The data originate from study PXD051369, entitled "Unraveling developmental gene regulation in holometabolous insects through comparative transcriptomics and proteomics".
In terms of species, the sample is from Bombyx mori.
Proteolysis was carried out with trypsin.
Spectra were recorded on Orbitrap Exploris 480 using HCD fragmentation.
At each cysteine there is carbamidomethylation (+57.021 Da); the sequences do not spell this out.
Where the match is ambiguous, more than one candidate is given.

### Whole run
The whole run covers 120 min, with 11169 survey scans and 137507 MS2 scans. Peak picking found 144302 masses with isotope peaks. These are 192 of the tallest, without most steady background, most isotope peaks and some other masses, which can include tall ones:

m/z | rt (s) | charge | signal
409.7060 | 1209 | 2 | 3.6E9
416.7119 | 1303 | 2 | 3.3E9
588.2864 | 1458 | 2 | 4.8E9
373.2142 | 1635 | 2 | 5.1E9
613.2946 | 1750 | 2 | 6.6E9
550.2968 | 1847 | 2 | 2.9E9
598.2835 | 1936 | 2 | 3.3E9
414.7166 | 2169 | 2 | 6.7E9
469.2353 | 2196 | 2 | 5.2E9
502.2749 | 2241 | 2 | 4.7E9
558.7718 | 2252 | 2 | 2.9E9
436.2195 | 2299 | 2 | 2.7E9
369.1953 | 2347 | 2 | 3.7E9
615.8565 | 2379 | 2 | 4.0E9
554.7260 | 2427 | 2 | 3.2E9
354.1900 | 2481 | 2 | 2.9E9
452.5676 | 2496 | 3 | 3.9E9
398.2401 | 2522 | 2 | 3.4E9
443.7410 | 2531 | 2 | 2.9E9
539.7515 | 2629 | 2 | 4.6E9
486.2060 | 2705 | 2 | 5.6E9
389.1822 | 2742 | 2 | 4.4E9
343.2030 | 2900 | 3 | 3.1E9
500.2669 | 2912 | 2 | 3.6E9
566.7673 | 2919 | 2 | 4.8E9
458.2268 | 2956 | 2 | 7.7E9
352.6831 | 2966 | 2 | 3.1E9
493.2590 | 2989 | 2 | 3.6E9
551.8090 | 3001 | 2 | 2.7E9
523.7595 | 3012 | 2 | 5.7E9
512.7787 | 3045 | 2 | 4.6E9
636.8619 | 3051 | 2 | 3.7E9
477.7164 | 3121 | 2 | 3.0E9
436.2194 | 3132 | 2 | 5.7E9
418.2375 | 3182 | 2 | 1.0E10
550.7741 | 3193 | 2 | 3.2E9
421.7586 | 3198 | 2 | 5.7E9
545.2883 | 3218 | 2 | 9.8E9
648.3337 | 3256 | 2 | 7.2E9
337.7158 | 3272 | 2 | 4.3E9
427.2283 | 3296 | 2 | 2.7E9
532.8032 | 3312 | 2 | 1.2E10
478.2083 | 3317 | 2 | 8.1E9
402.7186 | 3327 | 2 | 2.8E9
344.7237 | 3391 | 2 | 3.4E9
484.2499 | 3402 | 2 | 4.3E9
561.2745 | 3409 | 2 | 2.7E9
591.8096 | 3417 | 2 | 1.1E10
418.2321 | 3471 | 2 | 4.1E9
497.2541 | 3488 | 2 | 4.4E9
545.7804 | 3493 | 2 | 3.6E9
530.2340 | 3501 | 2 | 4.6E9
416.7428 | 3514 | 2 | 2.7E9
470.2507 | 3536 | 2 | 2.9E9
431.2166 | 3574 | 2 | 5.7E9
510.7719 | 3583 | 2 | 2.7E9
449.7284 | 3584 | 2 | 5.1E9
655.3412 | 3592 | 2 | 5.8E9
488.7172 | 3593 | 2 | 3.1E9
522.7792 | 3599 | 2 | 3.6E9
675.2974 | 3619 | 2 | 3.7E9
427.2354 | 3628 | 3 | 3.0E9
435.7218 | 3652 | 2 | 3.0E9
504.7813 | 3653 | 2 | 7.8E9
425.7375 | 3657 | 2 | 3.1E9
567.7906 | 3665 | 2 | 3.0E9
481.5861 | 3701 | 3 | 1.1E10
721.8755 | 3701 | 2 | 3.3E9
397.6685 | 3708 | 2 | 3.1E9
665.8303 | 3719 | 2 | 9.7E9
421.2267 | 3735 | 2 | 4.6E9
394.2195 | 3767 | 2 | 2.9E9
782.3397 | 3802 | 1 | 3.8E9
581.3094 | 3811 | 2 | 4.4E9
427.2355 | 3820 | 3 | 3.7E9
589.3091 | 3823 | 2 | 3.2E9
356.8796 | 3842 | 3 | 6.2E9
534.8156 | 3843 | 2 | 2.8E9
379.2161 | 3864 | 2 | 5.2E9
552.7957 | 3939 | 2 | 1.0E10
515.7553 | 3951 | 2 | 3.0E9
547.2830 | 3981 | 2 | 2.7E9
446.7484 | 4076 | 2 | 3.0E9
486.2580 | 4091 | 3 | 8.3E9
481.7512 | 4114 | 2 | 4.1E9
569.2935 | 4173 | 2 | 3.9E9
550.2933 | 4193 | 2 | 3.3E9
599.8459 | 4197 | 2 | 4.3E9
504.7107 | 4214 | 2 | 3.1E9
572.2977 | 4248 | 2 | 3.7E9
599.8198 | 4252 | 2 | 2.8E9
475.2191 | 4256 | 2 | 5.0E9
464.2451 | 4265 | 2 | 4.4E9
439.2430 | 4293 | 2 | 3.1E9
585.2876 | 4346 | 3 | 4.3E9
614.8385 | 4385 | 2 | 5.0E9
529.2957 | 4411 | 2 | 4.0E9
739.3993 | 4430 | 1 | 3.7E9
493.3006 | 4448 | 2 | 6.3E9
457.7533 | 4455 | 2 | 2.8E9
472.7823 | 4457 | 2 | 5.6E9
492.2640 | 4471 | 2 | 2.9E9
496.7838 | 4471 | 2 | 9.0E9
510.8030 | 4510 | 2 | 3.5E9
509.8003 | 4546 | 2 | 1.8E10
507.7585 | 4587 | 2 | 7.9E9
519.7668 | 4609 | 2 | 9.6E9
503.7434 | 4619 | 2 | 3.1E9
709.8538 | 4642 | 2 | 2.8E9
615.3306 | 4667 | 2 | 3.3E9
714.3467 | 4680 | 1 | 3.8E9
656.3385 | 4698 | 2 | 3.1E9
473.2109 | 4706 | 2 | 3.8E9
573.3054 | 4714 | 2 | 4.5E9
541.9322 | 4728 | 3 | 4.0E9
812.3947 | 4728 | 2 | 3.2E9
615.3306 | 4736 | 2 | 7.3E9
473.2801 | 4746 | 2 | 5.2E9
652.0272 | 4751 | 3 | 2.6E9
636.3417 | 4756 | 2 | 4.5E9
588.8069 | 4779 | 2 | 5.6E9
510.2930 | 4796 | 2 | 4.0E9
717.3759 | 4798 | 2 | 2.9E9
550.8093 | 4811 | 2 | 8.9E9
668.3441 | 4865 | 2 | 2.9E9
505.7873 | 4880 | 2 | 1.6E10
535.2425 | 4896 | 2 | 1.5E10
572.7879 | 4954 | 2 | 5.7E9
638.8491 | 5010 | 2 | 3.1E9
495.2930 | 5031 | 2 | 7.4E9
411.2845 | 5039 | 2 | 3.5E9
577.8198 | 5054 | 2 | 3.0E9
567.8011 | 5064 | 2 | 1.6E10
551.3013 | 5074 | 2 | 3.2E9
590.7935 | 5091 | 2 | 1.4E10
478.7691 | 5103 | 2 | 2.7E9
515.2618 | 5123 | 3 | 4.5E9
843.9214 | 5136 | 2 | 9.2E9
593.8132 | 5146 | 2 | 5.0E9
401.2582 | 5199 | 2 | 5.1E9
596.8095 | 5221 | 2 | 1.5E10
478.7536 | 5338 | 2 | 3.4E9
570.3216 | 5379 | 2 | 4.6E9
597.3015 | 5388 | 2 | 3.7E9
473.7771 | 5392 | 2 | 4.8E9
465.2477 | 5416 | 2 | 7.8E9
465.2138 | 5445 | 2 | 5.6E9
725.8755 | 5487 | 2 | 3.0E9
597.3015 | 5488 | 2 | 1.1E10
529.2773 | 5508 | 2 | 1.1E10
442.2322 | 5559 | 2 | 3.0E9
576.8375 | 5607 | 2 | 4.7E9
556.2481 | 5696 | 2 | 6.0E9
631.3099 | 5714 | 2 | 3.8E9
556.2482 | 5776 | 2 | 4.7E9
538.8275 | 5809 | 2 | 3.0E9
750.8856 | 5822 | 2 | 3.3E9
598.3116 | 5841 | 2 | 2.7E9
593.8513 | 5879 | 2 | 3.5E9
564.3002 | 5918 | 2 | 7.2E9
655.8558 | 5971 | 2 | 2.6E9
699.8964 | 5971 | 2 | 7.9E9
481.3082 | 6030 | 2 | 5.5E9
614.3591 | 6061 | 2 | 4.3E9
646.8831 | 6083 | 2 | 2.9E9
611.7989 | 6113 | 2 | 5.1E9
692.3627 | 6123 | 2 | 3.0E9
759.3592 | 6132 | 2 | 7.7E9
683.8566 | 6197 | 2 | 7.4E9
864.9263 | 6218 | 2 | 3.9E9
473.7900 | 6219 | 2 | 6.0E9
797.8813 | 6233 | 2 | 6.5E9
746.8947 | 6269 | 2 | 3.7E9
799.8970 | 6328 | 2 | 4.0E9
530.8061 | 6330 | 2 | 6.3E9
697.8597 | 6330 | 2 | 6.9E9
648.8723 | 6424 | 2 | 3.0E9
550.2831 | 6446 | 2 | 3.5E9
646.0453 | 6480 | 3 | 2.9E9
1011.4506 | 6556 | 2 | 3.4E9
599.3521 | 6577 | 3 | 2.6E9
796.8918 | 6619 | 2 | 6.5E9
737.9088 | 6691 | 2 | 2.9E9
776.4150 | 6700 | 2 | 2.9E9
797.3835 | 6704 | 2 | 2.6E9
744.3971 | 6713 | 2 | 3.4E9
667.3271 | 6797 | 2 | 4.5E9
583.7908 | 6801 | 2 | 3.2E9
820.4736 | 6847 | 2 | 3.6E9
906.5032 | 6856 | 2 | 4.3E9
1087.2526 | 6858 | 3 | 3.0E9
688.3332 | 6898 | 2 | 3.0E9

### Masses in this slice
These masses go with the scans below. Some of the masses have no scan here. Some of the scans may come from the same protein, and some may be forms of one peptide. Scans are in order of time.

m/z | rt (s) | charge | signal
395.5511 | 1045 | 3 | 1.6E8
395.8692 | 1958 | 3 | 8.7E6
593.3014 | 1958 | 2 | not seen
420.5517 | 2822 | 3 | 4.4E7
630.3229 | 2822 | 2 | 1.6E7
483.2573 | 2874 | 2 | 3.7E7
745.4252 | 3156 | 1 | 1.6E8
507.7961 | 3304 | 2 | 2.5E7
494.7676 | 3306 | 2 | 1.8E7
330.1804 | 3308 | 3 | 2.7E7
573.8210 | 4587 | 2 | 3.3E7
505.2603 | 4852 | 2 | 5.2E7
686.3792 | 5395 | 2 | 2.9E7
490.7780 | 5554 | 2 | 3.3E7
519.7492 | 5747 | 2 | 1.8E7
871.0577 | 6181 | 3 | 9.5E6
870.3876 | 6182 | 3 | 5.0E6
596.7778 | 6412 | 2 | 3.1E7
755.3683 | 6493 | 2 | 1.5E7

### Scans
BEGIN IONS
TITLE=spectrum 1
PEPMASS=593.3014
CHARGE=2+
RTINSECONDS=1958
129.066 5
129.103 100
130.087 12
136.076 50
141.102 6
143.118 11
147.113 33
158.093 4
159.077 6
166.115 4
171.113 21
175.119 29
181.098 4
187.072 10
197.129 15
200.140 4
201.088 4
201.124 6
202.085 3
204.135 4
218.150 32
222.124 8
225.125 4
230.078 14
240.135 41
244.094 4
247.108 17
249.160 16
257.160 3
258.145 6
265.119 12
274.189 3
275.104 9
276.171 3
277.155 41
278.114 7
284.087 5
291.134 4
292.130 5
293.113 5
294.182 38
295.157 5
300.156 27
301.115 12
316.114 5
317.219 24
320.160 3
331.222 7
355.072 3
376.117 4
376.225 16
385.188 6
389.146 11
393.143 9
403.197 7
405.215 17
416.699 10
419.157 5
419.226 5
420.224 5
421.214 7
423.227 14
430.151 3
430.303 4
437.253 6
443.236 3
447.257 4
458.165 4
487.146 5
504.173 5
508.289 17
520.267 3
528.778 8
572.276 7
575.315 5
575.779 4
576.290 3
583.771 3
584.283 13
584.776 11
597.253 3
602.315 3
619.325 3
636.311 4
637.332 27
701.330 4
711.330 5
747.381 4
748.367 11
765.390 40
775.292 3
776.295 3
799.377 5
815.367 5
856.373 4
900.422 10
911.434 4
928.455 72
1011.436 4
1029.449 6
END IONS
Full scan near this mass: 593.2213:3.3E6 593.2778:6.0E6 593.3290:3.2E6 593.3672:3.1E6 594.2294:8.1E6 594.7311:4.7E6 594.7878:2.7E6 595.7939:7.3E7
Matches: {"EKYQEAYVR": 0.99}
Protein: Vitellogenin domain-containing protein (101743290, A0A8R2M810)
Ion assignments: 928.455: y7, 136.076: Y immonium, 240.135: b2-H2O, 765.390: y6, 175.119: y1, 637.332: y5, 508.289: y4, 748.367: y6-NH3, 528.778: y8^2, 421.214: b3, 403.197: b3-H2O, 258.145: b2, 437.253: y3, 420.224: y3-NH3, 911.434: y7-NH3, 158.093: y1-NH3, 747.381: y6-H2O, 274.189: y2, 520.267: y8-NH3^2, 619.325: y5-H2O, 257.160: y2-NH3

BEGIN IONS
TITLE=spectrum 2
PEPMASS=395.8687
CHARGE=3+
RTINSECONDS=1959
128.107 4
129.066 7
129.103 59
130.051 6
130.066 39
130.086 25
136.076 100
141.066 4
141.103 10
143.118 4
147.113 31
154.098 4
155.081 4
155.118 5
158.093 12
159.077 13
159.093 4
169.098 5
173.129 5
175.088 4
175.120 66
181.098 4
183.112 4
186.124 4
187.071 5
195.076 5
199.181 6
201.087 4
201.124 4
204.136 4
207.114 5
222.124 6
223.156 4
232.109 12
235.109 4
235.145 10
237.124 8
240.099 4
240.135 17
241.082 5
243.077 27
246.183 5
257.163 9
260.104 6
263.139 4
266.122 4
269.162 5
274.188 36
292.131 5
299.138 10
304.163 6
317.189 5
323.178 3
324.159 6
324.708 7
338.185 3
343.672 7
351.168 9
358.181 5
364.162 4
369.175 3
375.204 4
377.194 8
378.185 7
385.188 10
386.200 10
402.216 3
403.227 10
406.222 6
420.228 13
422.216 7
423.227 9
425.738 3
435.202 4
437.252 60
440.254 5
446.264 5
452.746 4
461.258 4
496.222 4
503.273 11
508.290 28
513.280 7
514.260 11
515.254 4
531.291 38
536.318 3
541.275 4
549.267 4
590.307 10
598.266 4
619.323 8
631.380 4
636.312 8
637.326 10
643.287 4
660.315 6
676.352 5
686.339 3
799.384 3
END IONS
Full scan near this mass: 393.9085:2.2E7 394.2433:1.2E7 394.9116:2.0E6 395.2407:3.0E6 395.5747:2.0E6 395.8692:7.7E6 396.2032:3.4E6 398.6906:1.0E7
Same neutral mass as scan 1, at another charge and at about the same time. The peaks in common include that scan's y1, y2, y3 and y4.
Matches: {"EKYQEAYVR": 0.98}
Protein: Vitellogenin domain-containing protein (101743290, A0A8R2M810)
Ion assignments: 136.076: Y immonium, 175.120: y1, 437.252: y3, 274.188: y2, 508.290: y4, 240.135: b2-H2O, 420.228: y3-NH3, 158.093: y1-NH3, 257.163: y2-NH3, 619.323: y5-H2O, 549.267: b4

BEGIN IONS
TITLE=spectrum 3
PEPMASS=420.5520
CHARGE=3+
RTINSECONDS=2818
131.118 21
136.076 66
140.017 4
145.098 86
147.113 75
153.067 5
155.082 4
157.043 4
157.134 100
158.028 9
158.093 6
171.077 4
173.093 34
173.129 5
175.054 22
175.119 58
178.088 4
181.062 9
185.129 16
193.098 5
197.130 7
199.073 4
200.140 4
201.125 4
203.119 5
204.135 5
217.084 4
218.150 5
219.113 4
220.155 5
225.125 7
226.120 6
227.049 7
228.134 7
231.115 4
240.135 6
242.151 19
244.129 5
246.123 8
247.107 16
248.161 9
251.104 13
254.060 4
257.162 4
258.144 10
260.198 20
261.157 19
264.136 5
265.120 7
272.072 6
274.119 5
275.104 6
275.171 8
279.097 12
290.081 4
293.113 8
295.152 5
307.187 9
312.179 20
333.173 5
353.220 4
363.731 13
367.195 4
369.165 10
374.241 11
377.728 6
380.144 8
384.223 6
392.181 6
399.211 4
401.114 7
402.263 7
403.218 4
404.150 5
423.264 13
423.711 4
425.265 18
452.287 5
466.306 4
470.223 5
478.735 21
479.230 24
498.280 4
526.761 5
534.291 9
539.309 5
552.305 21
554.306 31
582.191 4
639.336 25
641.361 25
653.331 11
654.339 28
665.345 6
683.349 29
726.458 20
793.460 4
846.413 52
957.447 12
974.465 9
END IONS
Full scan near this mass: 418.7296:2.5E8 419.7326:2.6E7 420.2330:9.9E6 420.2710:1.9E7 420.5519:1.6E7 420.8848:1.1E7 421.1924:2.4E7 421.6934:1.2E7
Matches: {"TALQYEELHR": 0.99}
Protein: Vitellogenin domain-containing protein (101743290, A0A8R2M810)
Ion assignments: 145.098: a2, 136.076: Y immonium, 175.119: y1, 846.413: y6, 173.093: b2, 554.306: y4, 683.349: y5, 479.230: y7-NH3^2, 478.735: y7-H2O^2, 312.179: y2, 425.265: y3, 957.447: y7-NH3, 974.465: y7, 158.093: y1-NH3, 665.345: y5-H2O, 295.152: y2-NH3, 333.173: y5-H2O^2, 423.711: y6^2, 155.082: b2-H2O

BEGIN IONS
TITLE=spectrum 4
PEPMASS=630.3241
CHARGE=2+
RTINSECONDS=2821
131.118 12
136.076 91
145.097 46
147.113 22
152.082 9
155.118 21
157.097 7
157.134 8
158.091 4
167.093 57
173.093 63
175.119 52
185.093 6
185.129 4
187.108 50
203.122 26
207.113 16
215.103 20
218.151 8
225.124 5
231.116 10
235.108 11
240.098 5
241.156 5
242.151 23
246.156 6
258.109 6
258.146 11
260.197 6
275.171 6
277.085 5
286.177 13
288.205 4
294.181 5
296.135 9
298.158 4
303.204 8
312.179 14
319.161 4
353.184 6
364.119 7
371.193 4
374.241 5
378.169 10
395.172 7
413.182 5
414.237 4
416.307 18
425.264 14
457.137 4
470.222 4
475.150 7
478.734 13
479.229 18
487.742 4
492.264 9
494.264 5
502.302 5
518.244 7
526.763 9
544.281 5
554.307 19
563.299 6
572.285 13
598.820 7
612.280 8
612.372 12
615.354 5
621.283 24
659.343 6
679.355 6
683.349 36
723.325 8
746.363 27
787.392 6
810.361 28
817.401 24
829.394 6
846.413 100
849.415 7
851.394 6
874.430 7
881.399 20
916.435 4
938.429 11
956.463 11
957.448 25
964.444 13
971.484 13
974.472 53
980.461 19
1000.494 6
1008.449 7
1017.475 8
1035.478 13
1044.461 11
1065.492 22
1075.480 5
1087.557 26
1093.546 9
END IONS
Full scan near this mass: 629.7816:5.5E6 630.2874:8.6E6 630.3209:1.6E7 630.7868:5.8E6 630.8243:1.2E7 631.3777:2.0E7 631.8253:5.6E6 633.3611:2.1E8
Same neutral mass as scan 3, in a different charge state and at about the same time. The peaks in common include scan 3's b2, y1, y2, y3, y4, y5, y6 and y7.
Matches: {"TALQYEELHR": 0.99}
Protein: Vitellogenin domain-containing protein (101743290, A0A8R2M810)
Ion assignments: 846.413: y6, 136.076: Y immonium, 173.093: b2, 974.472: y7, 175.119: y1, 145.097: a2, 683.349: y5, 1087.557: y8, 957.448: y7-NH3, 242.151: internal LQ, 554.307: y4, 479.229: y7-NH3^2, 312.179: y2, 425.264: y3, 478.734: y7-H2O^2, 286.177: b3, 956.463: y7-H2O, 157.134: internal AL-CO, 829.394: y6-NH3, 544.281: y8^2, 487.742: y7^2, 414.237: b4, 185.129: internal AL, 158.091: y1-NH3
Another precursor seems to contribute: DVYASCM[+15.9949]GIAR (2+, m/z 629.78): 215.103: b2, 246.156: y2, 378.169: b3, 563.299: y5, 723.325: y6, 810.361: y7, 881.399: y8, 1044.461: y9

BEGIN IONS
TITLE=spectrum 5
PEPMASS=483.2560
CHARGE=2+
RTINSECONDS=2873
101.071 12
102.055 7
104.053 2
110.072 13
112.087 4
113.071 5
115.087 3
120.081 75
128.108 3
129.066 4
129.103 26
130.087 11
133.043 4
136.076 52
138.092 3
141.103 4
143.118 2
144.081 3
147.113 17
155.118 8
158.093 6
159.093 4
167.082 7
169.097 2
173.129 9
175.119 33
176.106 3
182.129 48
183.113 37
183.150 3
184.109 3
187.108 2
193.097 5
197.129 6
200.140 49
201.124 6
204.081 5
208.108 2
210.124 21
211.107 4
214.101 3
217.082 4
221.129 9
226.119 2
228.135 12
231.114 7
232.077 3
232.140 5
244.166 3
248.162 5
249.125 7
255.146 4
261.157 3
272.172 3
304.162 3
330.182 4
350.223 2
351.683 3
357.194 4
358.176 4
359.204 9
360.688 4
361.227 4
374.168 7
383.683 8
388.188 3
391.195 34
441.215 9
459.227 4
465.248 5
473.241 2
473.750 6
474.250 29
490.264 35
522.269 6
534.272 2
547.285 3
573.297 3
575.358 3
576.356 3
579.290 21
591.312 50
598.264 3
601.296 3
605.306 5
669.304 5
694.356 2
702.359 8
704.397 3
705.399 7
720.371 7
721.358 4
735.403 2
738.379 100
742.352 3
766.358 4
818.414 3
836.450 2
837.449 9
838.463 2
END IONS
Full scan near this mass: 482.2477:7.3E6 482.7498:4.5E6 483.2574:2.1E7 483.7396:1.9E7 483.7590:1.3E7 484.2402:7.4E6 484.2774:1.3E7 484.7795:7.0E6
Matches: {"QVFTVSER": 0.99}
Protein: Vitellogenin domain-containing protein (101743290, A0A8R2M810)
Ion assignments: 738.379: y6, 120.081: F immonium, 591.312: y5, 200.140: a2, 183.113: internal TV-H2O, 490.264: y4, 391.195: y3, 175.119: y1, 474.250: precursor-H2O^2, 210.124: b2-H2O, 228.135: b2, 101.071: a1, 837.449: y7, 173.129: internal TV-CO, 221.129: internal FT-CO, 374.168: y3-NH3, 102.055: E immonium, 231.114: internal FT-H2O, 720.371: y6-H2O, 249.125: internal FT, 158.093: y1-NH3, 201.124: internal TV, 721.358: y6-NH3, 358.176: b3-NH3, 357.194: b3-H2O, 211.107: b2-NH3, 217.082: internal SE, 360.688: y6-H2O^2, 112.087: R-NH3 immonium, 459.227: b4-NH3, 304.162: y2, 573.297: y5-H2O, 187.108: internal VS, 169.097: internal VS-H2O, 473.241: y4-NH3

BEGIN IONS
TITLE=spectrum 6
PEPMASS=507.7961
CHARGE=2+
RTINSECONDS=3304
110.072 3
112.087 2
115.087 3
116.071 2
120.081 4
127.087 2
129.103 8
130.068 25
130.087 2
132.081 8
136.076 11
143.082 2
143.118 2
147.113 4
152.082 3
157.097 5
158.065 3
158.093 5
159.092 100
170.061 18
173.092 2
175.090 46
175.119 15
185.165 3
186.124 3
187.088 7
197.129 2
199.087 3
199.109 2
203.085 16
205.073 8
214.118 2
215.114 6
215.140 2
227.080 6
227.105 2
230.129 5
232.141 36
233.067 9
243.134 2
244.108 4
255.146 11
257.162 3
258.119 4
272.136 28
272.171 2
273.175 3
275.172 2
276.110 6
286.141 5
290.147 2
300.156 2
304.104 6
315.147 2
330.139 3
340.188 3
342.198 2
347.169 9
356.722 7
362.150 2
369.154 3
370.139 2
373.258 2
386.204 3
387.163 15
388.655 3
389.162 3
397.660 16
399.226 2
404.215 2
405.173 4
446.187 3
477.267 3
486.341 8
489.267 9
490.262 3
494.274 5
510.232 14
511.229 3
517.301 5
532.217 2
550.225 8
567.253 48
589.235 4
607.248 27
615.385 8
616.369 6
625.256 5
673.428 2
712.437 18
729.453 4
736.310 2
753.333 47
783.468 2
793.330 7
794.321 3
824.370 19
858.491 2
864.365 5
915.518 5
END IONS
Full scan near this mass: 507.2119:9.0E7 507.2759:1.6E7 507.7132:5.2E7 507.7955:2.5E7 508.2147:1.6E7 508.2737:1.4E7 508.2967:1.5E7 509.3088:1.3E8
Matches: {"VGEIVLEQK": 0.90}
Protein: Vitellogenin domain-containing protein (101743290, A0A8R2M810)
Ion assignments: 129.103: a2, 616.369: y5, 157.097: b2, 915.518: y8, 286.141: b3, 517.301: y4, 147.113: y1, 729.453: y6, 386.204: y3-H2O, 257.162: y2-H2O, 275.172: y2, 130.087: y1-NH3, 404.215: y3, 399.226: b4, 858.491: y7

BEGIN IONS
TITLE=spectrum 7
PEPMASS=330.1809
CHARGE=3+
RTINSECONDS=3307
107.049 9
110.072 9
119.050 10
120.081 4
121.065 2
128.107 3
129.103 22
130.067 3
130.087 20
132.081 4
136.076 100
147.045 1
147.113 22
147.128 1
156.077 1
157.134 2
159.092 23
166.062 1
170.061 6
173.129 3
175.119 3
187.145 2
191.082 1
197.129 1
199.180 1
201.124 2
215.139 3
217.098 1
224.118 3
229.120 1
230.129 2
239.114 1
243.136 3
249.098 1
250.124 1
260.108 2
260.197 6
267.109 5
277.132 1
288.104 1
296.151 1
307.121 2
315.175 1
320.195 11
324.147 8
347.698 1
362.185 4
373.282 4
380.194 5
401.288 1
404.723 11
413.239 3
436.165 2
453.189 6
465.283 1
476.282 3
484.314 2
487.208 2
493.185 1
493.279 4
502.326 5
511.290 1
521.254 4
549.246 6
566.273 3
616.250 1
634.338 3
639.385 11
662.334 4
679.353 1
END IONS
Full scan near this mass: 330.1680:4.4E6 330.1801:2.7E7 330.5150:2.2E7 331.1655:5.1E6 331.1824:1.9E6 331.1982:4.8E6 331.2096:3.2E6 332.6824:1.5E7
Matches: {"YWHELLK": 0.99}
Protein: Vitellogenin domain-containing protein (101743290, A0A8R2M810)
Ion assignments: 136.076: Y immonium, 159.092: W immonium, 129.103: y1-H2O, 147.113: y1, 130.087: y1-NH3, 320.195: y5^2, 404.723: y6-NH3^2, 639.385: y5, 110.072: H immonium, 324.147: internal WH, 260.197: y2, 453.189: internal WHE, 502.326: y4, 380.194: internal HEL, 267.109: internal HE, 493.279: internal HELL, 362.185: internal HEL-H2O, 373.282: y3, 566.273: internal WHEL, 413.239: y6^2, 243.136: internal EL, 215.139: internal EL-CO, 484.314: y4-H2O, 487.208: b3, 187.145: y3^2, 239.114: internal HE-CO, 296.151: internal WH-CO, 249.098: internal HE-H2O, 616.250: b4

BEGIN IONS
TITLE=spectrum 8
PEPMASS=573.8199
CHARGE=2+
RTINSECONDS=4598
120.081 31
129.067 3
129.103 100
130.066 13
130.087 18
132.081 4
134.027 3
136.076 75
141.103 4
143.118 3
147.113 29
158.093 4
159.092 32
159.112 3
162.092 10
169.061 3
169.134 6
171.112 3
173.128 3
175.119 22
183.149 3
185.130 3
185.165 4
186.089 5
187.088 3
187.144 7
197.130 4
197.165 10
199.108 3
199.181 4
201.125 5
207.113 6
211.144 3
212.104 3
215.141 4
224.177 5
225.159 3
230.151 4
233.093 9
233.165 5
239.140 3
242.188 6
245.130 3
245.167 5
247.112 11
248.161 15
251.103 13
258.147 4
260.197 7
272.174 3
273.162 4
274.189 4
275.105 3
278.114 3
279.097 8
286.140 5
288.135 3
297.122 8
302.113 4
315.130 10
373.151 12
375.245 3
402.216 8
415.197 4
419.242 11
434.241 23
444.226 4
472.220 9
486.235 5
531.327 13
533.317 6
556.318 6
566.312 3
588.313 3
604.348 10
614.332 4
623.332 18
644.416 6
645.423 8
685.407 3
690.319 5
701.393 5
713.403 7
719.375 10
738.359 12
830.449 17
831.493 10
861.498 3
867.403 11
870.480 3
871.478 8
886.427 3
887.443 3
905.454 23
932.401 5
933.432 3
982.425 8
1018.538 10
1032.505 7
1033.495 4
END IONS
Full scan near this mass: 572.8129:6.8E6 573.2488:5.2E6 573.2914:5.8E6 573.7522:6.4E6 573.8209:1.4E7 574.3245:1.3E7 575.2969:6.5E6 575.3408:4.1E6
Matches: {"KLWDAVWTK": 0.99}
Protein: Vitellogenin domain-containing protein (101743290, A0A8R2M810)
Ion assignments: 129.103: y1-H2O, 159.092: W immonium, 147.113: y1, 434.241: y3, 905.454: y7, 130.087: y1-NH3, 248.161: y2, 373.151: internal WDA, 604.348: y5, 1018.538: y8, 719.375: y6, 472.220: internal WDAV, 713.403: b6, 242.188: b2, 486.235: internal LWDA, 224.177: b2-H2O, 286.140: internal DAV, 444.226: y7-H2O^2, 415.197: internal LWD, 614.332: b5, 230.151: y2-H2O, 225.159: b2-NH3, 685.407: a6, 887.443: y7-H2O

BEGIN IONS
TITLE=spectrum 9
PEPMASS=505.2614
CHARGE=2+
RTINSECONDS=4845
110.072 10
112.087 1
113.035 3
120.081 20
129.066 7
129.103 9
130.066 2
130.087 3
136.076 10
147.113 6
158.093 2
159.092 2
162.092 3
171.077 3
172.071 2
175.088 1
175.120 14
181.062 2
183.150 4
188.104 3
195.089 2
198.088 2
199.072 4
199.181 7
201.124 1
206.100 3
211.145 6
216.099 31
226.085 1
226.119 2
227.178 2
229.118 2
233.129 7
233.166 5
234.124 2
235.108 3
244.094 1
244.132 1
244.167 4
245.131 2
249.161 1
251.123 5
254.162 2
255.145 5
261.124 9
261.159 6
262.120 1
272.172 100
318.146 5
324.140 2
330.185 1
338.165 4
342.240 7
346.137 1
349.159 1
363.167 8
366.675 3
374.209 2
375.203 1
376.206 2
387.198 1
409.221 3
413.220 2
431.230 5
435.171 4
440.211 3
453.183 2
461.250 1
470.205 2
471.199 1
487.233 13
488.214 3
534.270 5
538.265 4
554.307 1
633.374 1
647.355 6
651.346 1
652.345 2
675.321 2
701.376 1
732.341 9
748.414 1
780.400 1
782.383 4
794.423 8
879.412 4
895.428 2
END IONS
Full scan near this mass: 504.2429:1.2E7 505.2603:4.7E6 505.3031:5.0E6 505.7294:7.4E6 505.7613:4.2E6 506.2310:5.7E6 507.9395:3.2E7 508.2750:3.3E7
Matches: {"TNFIFDPR": 0.99}
Protein: Vitellogenin domain-containing protein (101743290, A0A8R2M810)
Ion assignments: 272.172: y2, 216.099: b2, 120.081: F immonium, 175.120: y1, 363.167: b3, 794.423: y6, 647.355: y5, 261.159: internal FI, 255.145: y2-NH3, 233.166: internal FI-CO, 534.270: y4, 199.072: b2-NH3, 188.104: a2, 234.124: internal NF-CO, 158.093: y1-NH3, 254.162: y2-H2O, 198.088: b2-H2O, 346.137: b3-NH3, 375.203: internal NFI, 112.087: R-NH3 immonium, 262.120: internal NF, 387.198: y3

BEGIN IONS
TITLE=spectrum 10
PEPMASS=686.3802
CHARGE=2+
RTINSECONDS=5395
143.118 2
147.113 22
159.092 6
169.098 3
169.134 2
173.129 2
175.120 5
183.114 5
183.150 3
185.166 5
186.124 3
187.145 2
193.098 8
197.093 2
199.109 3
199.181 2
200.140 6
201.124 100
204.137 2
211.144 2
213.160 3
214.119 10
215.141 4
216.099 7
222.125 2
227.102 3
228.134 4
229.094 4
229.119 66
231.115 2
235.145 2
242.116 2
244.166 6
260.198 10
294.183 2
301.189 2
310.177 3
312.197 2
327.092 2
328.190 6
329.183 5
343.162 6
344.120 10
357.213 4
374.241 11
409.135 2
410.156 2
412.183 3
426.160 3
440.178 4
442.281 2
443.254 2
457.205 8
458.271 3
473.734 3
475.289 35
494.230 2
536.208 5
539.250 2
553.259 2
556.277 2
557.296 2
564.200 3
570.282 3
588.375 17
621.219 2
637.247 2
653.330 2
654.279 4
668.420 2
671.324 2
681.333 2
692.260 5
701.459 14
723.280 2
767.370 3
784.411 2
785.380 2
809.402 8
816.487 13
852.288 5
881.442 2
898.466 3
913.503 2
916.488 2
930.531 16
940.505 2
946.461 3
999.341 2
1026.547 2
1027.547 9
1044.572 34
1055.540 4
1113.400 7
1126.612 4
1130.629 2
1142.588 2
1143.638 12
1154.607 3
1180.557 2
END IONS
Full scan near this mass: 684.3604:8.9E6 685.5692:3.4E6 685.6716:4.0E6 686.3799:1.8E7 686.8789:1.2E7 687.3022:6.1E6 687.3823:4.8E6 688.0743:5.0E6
Matches: {"DLVNNDLITNIK": 0.99}
Protein: Vitellogenin domain-containing protein (101743290, A0A8R2M810)
Ion assignments: 201.124: a2, 229.119: b2, 475.289: y4, 1044.572: y9, 147.113: y1, 588.375: y5, 930.531: y8, 701.459: y6, 816.487: y7, 1143.638: y10, 374.241: y3, 260.198: y2, 344.120: internal NND, 214.119: internal VN, 1027.547: y9-NH3, 457.205: internal NNDL, 216.099: internal TN, 328.190: b3, 200.140: internal NI-CO, 343.162: internal NDL, 329.183: internal ITN, 185.166: internal LV-CO, 229.094: internal NN, 215.141: internal IT, 357.213: y3-NH3, 1126.612: y10-NH3, 228.134: internal NI, 654.279: b6-NH3, 186.124: internal VN-CO, 310.177: b3-H2O, 213.160: internal LV, 539.250: b5-NH3, 913.503: y8-NH3, 187.145: internal IT-CO, 556.277: b5, 443.254: internal DLIT

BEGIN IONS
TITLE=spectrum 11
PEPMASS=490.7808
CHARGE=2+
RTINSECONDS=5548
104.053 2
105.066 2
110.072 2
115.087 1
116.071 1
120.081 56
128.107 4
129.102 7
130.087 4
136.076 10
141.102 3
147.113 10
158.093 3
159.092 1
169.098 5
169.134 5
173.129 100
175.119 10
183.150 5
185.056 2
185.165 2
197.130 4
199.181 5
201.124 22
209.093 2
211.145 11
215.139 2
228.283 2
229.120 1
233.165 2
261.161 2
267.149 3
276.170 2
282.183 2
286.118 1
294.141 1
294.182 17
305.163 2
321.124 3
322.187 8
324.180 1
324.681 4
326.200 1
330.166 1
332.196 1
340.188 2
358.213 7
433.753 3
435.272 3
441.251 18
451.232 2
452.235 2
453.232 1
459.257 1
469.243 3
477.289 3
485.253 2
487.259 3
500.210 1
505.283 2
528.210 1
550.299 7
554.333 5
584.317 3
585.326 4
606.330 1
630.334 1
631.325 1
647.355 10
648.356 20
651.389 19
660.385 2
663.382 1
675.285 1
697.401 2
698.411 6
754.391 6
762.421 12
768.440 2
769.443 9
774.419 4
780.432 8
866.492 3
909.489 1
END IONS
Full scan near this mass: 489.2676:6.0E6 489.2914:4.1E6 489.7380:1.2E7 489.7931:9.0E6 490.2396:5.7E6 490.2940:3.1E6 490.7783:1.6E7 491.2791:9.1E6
Matches: {"SIEPLFFK": 0.90}
Protein: Vitellogenin domain-containing protein (101743290, A0A8R2M810)
Ion assignments: 173.129: a2, 120.081: F immonium, 201.124: b2, 651.389: y5, 441.251: y3, 294.182: y2, 762.421: y6-H2O, 147.113: y1, 780.432: y6, 358.213: internal PLF, 129.102: y1-H2O, 554.333: y4, 130.087: y1-NH3, 487.259: internal EPLF, 233.165: internal LF-CO, 276.170: y2-H2O, 340.188: internal IEP, 505.283: internal PLFF, 261.161: internal LF, 330.166: b3, 326.200: y5^2
Another precursor seems to contribute: LPAIVYFR (2+, m/z 489.79): 175.119: y1, 211.145: b2, 282.183: b3, 322.187: y2, 485.253: y3, 584.317: y4, 697.401: y5, 768.440: y6

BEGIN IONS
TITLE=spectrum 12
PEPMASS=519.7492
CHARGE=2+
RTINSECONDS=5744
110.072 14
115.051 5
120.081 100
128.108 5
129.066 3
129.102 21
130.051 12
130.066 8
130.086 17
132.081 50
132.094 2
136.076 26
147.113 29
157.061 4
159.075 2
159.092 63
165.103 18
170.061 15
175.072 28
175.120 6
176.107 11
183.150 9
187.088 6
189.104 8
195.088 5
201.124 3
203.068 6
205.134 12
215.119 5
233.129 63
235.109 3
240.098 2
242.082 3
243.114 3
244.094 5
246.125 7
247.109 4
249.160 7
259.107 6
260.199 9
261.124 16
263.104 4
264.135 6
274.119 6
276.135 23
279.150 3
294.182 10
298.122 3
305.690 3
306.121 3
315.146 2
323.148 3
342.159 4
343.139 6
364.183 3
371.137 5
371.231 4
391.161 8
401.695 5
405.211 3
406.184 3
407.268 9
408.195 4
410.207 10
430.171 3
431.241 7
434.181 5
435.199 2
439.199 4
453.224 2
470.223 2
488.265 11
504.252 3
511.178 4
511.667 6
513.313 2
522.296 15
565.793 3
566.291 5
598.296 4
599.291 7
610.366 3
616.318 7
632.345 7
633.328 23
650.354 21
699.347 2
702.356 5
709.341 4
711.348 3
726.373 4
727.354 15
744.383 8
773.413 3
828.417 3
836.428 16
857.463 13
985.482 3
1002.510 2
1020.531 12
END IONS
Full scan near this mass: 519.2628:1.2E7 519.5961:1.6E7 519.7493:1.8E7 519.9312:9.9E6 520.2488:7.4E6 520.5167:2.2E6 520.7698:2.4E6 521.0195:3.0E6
Matches: {"DSWQDFLK": 0.99}
Protein: Vitellogenin domain-containing protein (101743290, A0A8R2M810)
Ion assignments: 120.081: F immonium, 159.092: W immonium, 147.113: y1, 175.072: a2, 633.328: y5-NH3, 129.102: y1-H2O, 650.354: y5, 130.086: y1-NH3, 836.428: y6, 522.296: y4, 410.207: y6-NH3^2, 407.268: y3, 260.199: y2, 391.161: internal QDF, 632.345: y5-H2O, 203.068: b2, 371.137: b3-H2O, 504.252: internal QDFL

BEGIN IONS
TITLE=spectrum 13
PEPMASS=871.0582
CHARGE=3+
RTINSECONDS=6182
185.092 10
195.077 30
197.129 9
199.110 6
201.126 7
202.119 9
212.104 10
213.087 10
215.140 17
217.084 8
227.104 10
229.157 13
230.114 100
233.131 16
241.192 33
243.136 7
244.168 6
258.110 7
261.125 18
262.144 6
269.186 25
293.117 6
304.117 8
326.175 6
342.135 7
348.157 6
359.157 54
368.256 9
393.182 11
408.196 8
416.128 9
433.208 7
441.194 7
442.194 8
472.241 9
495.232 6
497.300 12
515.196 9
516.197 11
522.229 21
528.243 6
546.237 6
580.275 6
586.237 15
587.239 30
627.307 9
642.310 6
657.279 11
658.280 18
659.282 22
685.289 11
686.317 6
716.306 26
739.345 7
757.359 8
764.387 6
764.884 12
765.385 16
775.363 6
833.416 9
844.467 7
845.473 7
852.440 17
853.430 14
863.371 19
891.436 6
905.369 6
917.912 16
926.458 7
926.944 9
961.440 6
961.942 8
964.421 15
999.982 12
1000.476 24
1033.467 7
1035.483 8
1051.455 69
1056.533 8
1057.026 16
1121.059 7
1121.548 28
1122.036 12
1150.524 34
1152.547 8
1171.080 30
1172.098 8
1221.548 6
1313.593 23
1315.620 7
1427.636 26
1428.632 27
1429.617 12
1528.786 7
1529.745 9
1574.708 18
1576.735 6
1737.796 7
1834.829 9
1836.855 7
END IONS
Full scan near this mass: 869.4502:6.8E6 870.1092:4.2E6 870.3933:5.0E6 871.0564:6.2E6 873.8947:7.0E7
Matches: {"TQELTDSPYFNYVSTFGHEMDK picked at isotope +2": 0.99}
Protein: Vitellogenin domain-containing protein (101743290, A0A8R2M810)
Ion assignments: 230.114: b2, 1051.455: y9, 359.157: b3, 1150.524: y10, 1428.632: y12 isotope, 716.306: y6, 1427.636: y12, 1313.593: y11, 659.282: y5, 522.229: y4, 863.371: y7, 1574.708: y13, 917.912: y15^2, 964.421: y8, 393.182: y3, 212.104: b2-H2O, 213.087: b2-NH3, 1834.829: y15, 202.119: a2, 472.241: b4, 961.942: y16^2 isotope, 1035.483: b9, 408.196: internal PYF, 304.117: internal TDS, 342.135: b3-NH3, 961.440: y16^2, 262.144: y2, 348.157: internal SPY

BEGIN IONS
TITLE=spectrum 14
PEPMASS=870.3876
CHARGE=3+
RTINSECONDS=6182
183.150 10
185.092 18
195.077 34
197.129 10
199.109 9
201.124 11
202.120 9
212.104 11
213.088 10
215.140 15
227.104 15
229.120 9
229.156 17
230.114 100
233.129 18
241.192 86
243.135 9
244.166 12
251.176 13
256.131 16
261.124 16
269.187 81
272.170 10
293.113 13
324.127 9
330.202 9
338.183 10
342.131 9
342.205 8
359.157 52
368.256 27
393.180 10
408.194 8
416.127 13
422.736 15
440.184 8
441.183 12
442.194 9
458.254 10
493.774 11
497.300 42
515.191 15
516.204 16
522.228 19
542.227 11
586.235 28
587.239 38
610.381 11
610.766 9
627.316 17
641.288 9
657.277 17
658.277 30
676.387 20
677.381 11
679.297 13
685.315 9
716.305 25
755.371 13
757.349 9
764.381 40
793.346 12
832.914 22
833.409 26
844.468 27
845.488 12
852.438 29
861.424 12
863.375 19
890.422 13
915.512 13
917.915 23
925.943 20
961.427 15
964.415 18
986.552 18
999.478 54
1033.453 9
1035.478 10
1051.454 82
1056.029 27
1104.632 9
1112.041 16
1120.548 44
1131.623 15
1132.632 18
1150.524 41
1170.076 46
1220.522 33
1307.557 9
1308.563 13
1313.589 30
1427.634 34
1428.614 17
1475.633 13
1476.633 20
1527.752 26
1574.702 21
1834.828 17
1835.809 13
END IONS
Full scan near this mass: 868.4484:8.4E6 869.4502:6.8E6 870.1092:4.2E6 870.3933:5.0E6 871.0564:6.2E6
Matches: {"TQELTDSPYFNYVSTFGHEMDK": 0.99}
Protein: Vitellogenin domain-containing protein (101743290, A0A8R2M810)
Ion assignments: 230.114: b2, 1051.454: y9, 359.157: b3, 1150.524: y10, 1427.634: y12, 1313.589: y11, 716.305: y6, 917.915: y15^2, 1574.702: y13, 522.228: y4, 863.375: y7, 964.415: y8, 1834.828: y15, 961.427: y16^2, 212.104: b2-H2O, 1035.478: b9, 213.088: b2-NH3, 393.180: y3, 1033.453: y9-H2O, 342.131: b3-NH3, 202.120: a2, 408.194: internal PYF

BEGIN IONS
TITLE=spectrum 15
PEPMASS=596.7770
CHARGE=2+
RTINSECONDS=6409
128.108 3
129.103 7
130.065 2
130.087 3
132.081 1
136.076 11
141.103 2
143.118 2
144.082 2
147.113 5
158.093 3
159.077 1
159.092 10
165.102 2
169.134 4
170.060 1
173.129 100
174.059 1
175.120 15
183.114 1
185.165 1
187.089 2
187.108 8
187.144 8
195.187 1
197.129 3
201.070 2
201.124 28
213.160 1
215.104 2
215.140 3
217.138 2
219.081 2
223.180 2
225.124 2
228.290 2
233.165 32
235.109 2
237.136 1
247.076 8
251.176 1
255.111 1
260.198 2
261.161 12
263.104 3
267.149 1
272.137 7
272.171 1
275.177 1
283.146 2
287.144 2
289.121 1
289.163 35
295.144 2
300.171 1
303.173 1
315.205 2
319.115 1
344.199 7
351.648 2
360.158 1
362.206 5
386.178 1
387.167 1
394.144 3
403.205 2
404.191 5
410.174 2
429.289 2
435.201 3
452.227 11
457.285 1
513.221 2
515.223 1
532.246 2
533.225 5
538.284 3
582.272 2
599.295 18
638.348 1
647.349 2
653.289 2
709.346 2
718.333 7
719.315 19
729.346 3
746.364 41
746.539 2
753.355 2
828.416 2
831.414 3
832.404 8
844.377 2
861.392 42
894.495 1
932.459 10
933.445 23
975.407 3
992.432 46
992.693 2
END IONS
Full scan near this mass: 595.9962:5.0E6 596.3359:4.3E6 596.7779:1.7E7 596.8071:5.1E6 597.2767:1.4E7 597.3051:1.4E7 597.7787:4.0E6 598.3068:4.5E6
Matches: {"SLMDFFYNR": 0.99}
Protein: Vitellogenin domain-containing protein (101743290, A0A8R2M810)
Ion assignments: 173.129: a2, 992.432: y7, 861.392: y6, 746.364: y5, 289.163: y2, 201.124: b2, 599.295: y4, 175.120: y1, 136.076: Y immonium, 452.227: y3, 247.076: internal MD, 272.137: y2-NH3, 435.201: y3-NH3, 394.144: internal MDF, 975.407: y7-NH3, 263.104: internal DF, 158.093: y1-NH3, 219.081: internal MD-CO, 295.144: internal FF, 410.174: internal DFF, 235.109: internal DF-CO, 582.272: y4-NH3, 183.114: b2-H2O, 360.158: internal LMD, 267.149: internal FF-CO

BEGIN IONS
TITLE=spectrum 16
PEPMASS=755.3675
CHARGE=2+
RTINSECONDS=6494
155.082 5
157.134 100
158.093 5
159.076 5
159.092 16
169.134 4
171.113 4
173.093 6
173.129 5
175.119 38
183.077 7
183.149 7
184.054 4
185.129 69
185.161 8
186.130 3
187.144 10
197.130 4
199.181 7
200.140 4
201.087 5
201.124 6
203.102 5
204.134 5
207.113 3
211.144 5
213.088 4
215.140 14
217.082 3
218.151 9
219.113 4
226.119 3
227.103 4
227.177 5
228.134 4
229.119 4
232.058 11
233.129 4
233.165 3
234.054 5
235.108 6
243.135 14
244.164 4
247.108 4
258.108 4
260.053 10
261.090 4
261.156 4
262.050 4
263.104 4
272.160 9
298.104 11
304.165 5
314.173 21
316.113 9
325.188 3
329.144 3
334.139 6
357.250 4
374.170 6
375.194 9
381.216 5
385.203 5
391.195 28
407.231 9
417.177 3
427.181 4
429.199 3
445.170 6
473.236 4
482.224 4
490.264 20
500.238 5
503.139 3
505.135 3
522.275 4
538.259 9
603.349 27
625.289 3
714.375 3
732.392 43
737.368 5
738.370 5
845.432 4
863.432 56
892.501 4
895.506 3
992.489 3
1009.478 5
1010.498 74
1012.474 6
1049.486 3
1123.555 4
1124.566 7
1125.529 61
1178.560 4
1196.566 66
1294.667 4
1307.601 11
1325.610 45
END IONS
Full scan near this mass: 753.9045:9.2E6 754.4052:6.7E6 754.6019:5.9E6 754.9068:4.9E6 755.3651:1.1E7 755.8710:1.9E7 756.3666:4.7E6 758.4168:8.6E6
Matches: {"ALEADFMELVSER": 0.99}
Protein: Vitellogenin domain-containing protein (101743290, A0A8R2M810)
Ion assignments: 157.134: a2, 1010.498: y8, 185.129: b2, 1196.566: y10, 1125.529: y9, 863.432: y7, 1325.610: y11, 732.392: y6, 175.119: y1, 391.195: y3, 603.349: y5, 314.173: b3, 490.264: y4, 243.135: internal LE, 215.140: internal LE-CO, 1307.601: y11-H2O, 298.104: internal EAD-H2O, 316.113: internal EAD, 183.077: internal EA-H2O, 374.170: y3-NH3, 235.108: internal DF-CO, 173.093: internal EA-CO, 334.139: internal ADF, 201.087: internal EA, 158.093: y1-NH3, 500.238: b5, 304.165: y2, 261.090: internal ME, 263.104: internal DF, 473.236: y4-NH3, 1178.560: y10-H2O, 482.224: b5-H2O, 217.082: internal SE, 714.375: y6-H2O, 429.199: internal LEAD, 992.489: y8-H2O

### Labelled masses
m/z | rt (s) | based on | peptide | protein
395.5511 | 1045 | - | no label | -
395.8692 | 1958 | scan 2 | EKYQEAYVR | Vitellogenin domain-containing protein (A0A8R2M810)
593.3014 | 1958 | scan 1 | EKYQEAYVR | Vitellogenin domain-containing protein (A0A8R2M810)
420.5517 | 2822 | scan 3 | TALQYEELHR | Vitellogenin domain-containing protein (A0A8R2M810)
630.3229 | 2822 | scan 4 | TALQYEELHR | Vitellogenin domain-containing protein (A0A8R2M810)
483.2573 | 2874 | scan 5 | QVFTVSER | Vitellogenin domain-containing protein (A0A8R2M810)
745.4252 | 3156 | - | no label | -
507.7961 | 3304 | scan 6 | VGEIVLEQK | Vitellogenin domain-containing protein (A0A8R2M810)
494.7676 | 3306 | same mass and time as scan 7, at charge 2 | YWHELLK | Vitellogenin domain-containing protein (A0A8R2M810)
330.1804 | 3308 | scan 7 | YWHELLK | Vitellogenin domain-containing protein (A0A8R2M810)
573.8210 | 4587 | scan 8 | KLWDAVWTK | Vitellogenin domain-containing protein (A0A8R2M810)
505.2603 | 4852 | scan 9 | TNFIFDPR | Vitellogenin domain-containing protein (A0A8R2M810)
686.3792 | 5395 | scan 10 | DLVNNDLITNIK | Vitellogenin domain-containing protein (A0A8R2M810)
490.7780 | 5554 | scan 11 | SIEPLFFK | Vitellogenin domain-containing protein (A0A8R2M810)
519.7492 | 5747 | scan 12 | DSWQDFLK | Vitellogenin domain-containing protein (A0A8R2M810)
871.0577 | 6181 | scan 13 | TQELTDSPYFNYVSTFGHEMDK picked at isotope +2 | Vitellogenin domain-containing protein (A0A8R2M810)
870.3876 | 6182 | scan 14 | TQELTDSPYFNYVSTFGHEMDK | Vitellogenin domain-containing protein (A0A8R2M810)
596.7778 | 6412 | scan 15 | SLMDFFYNR | Vitellogenin domain-containing protein (A0A8R2M810)
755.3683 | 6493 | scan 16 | ALEADFMELVSER | Vitellogenin domain-containing protein (A0A8R2M810)

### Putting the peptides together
- Scans 1, 2, 3, 4, 5, 6, 7, 8, 9, 10, 11, 12, 13, 14, 15 and 16: 13 peptides of Vitellogenin domain-containing protein (101743290, A0A8R2M810). These scans cover residues 3308-3320, 3357-3371, 3386-3416, 3420-3431, 3436-3444, 3464-3471, 3480-3488, 3519-3528, 3532-3548 and 3623-3630 of its 4169 residues.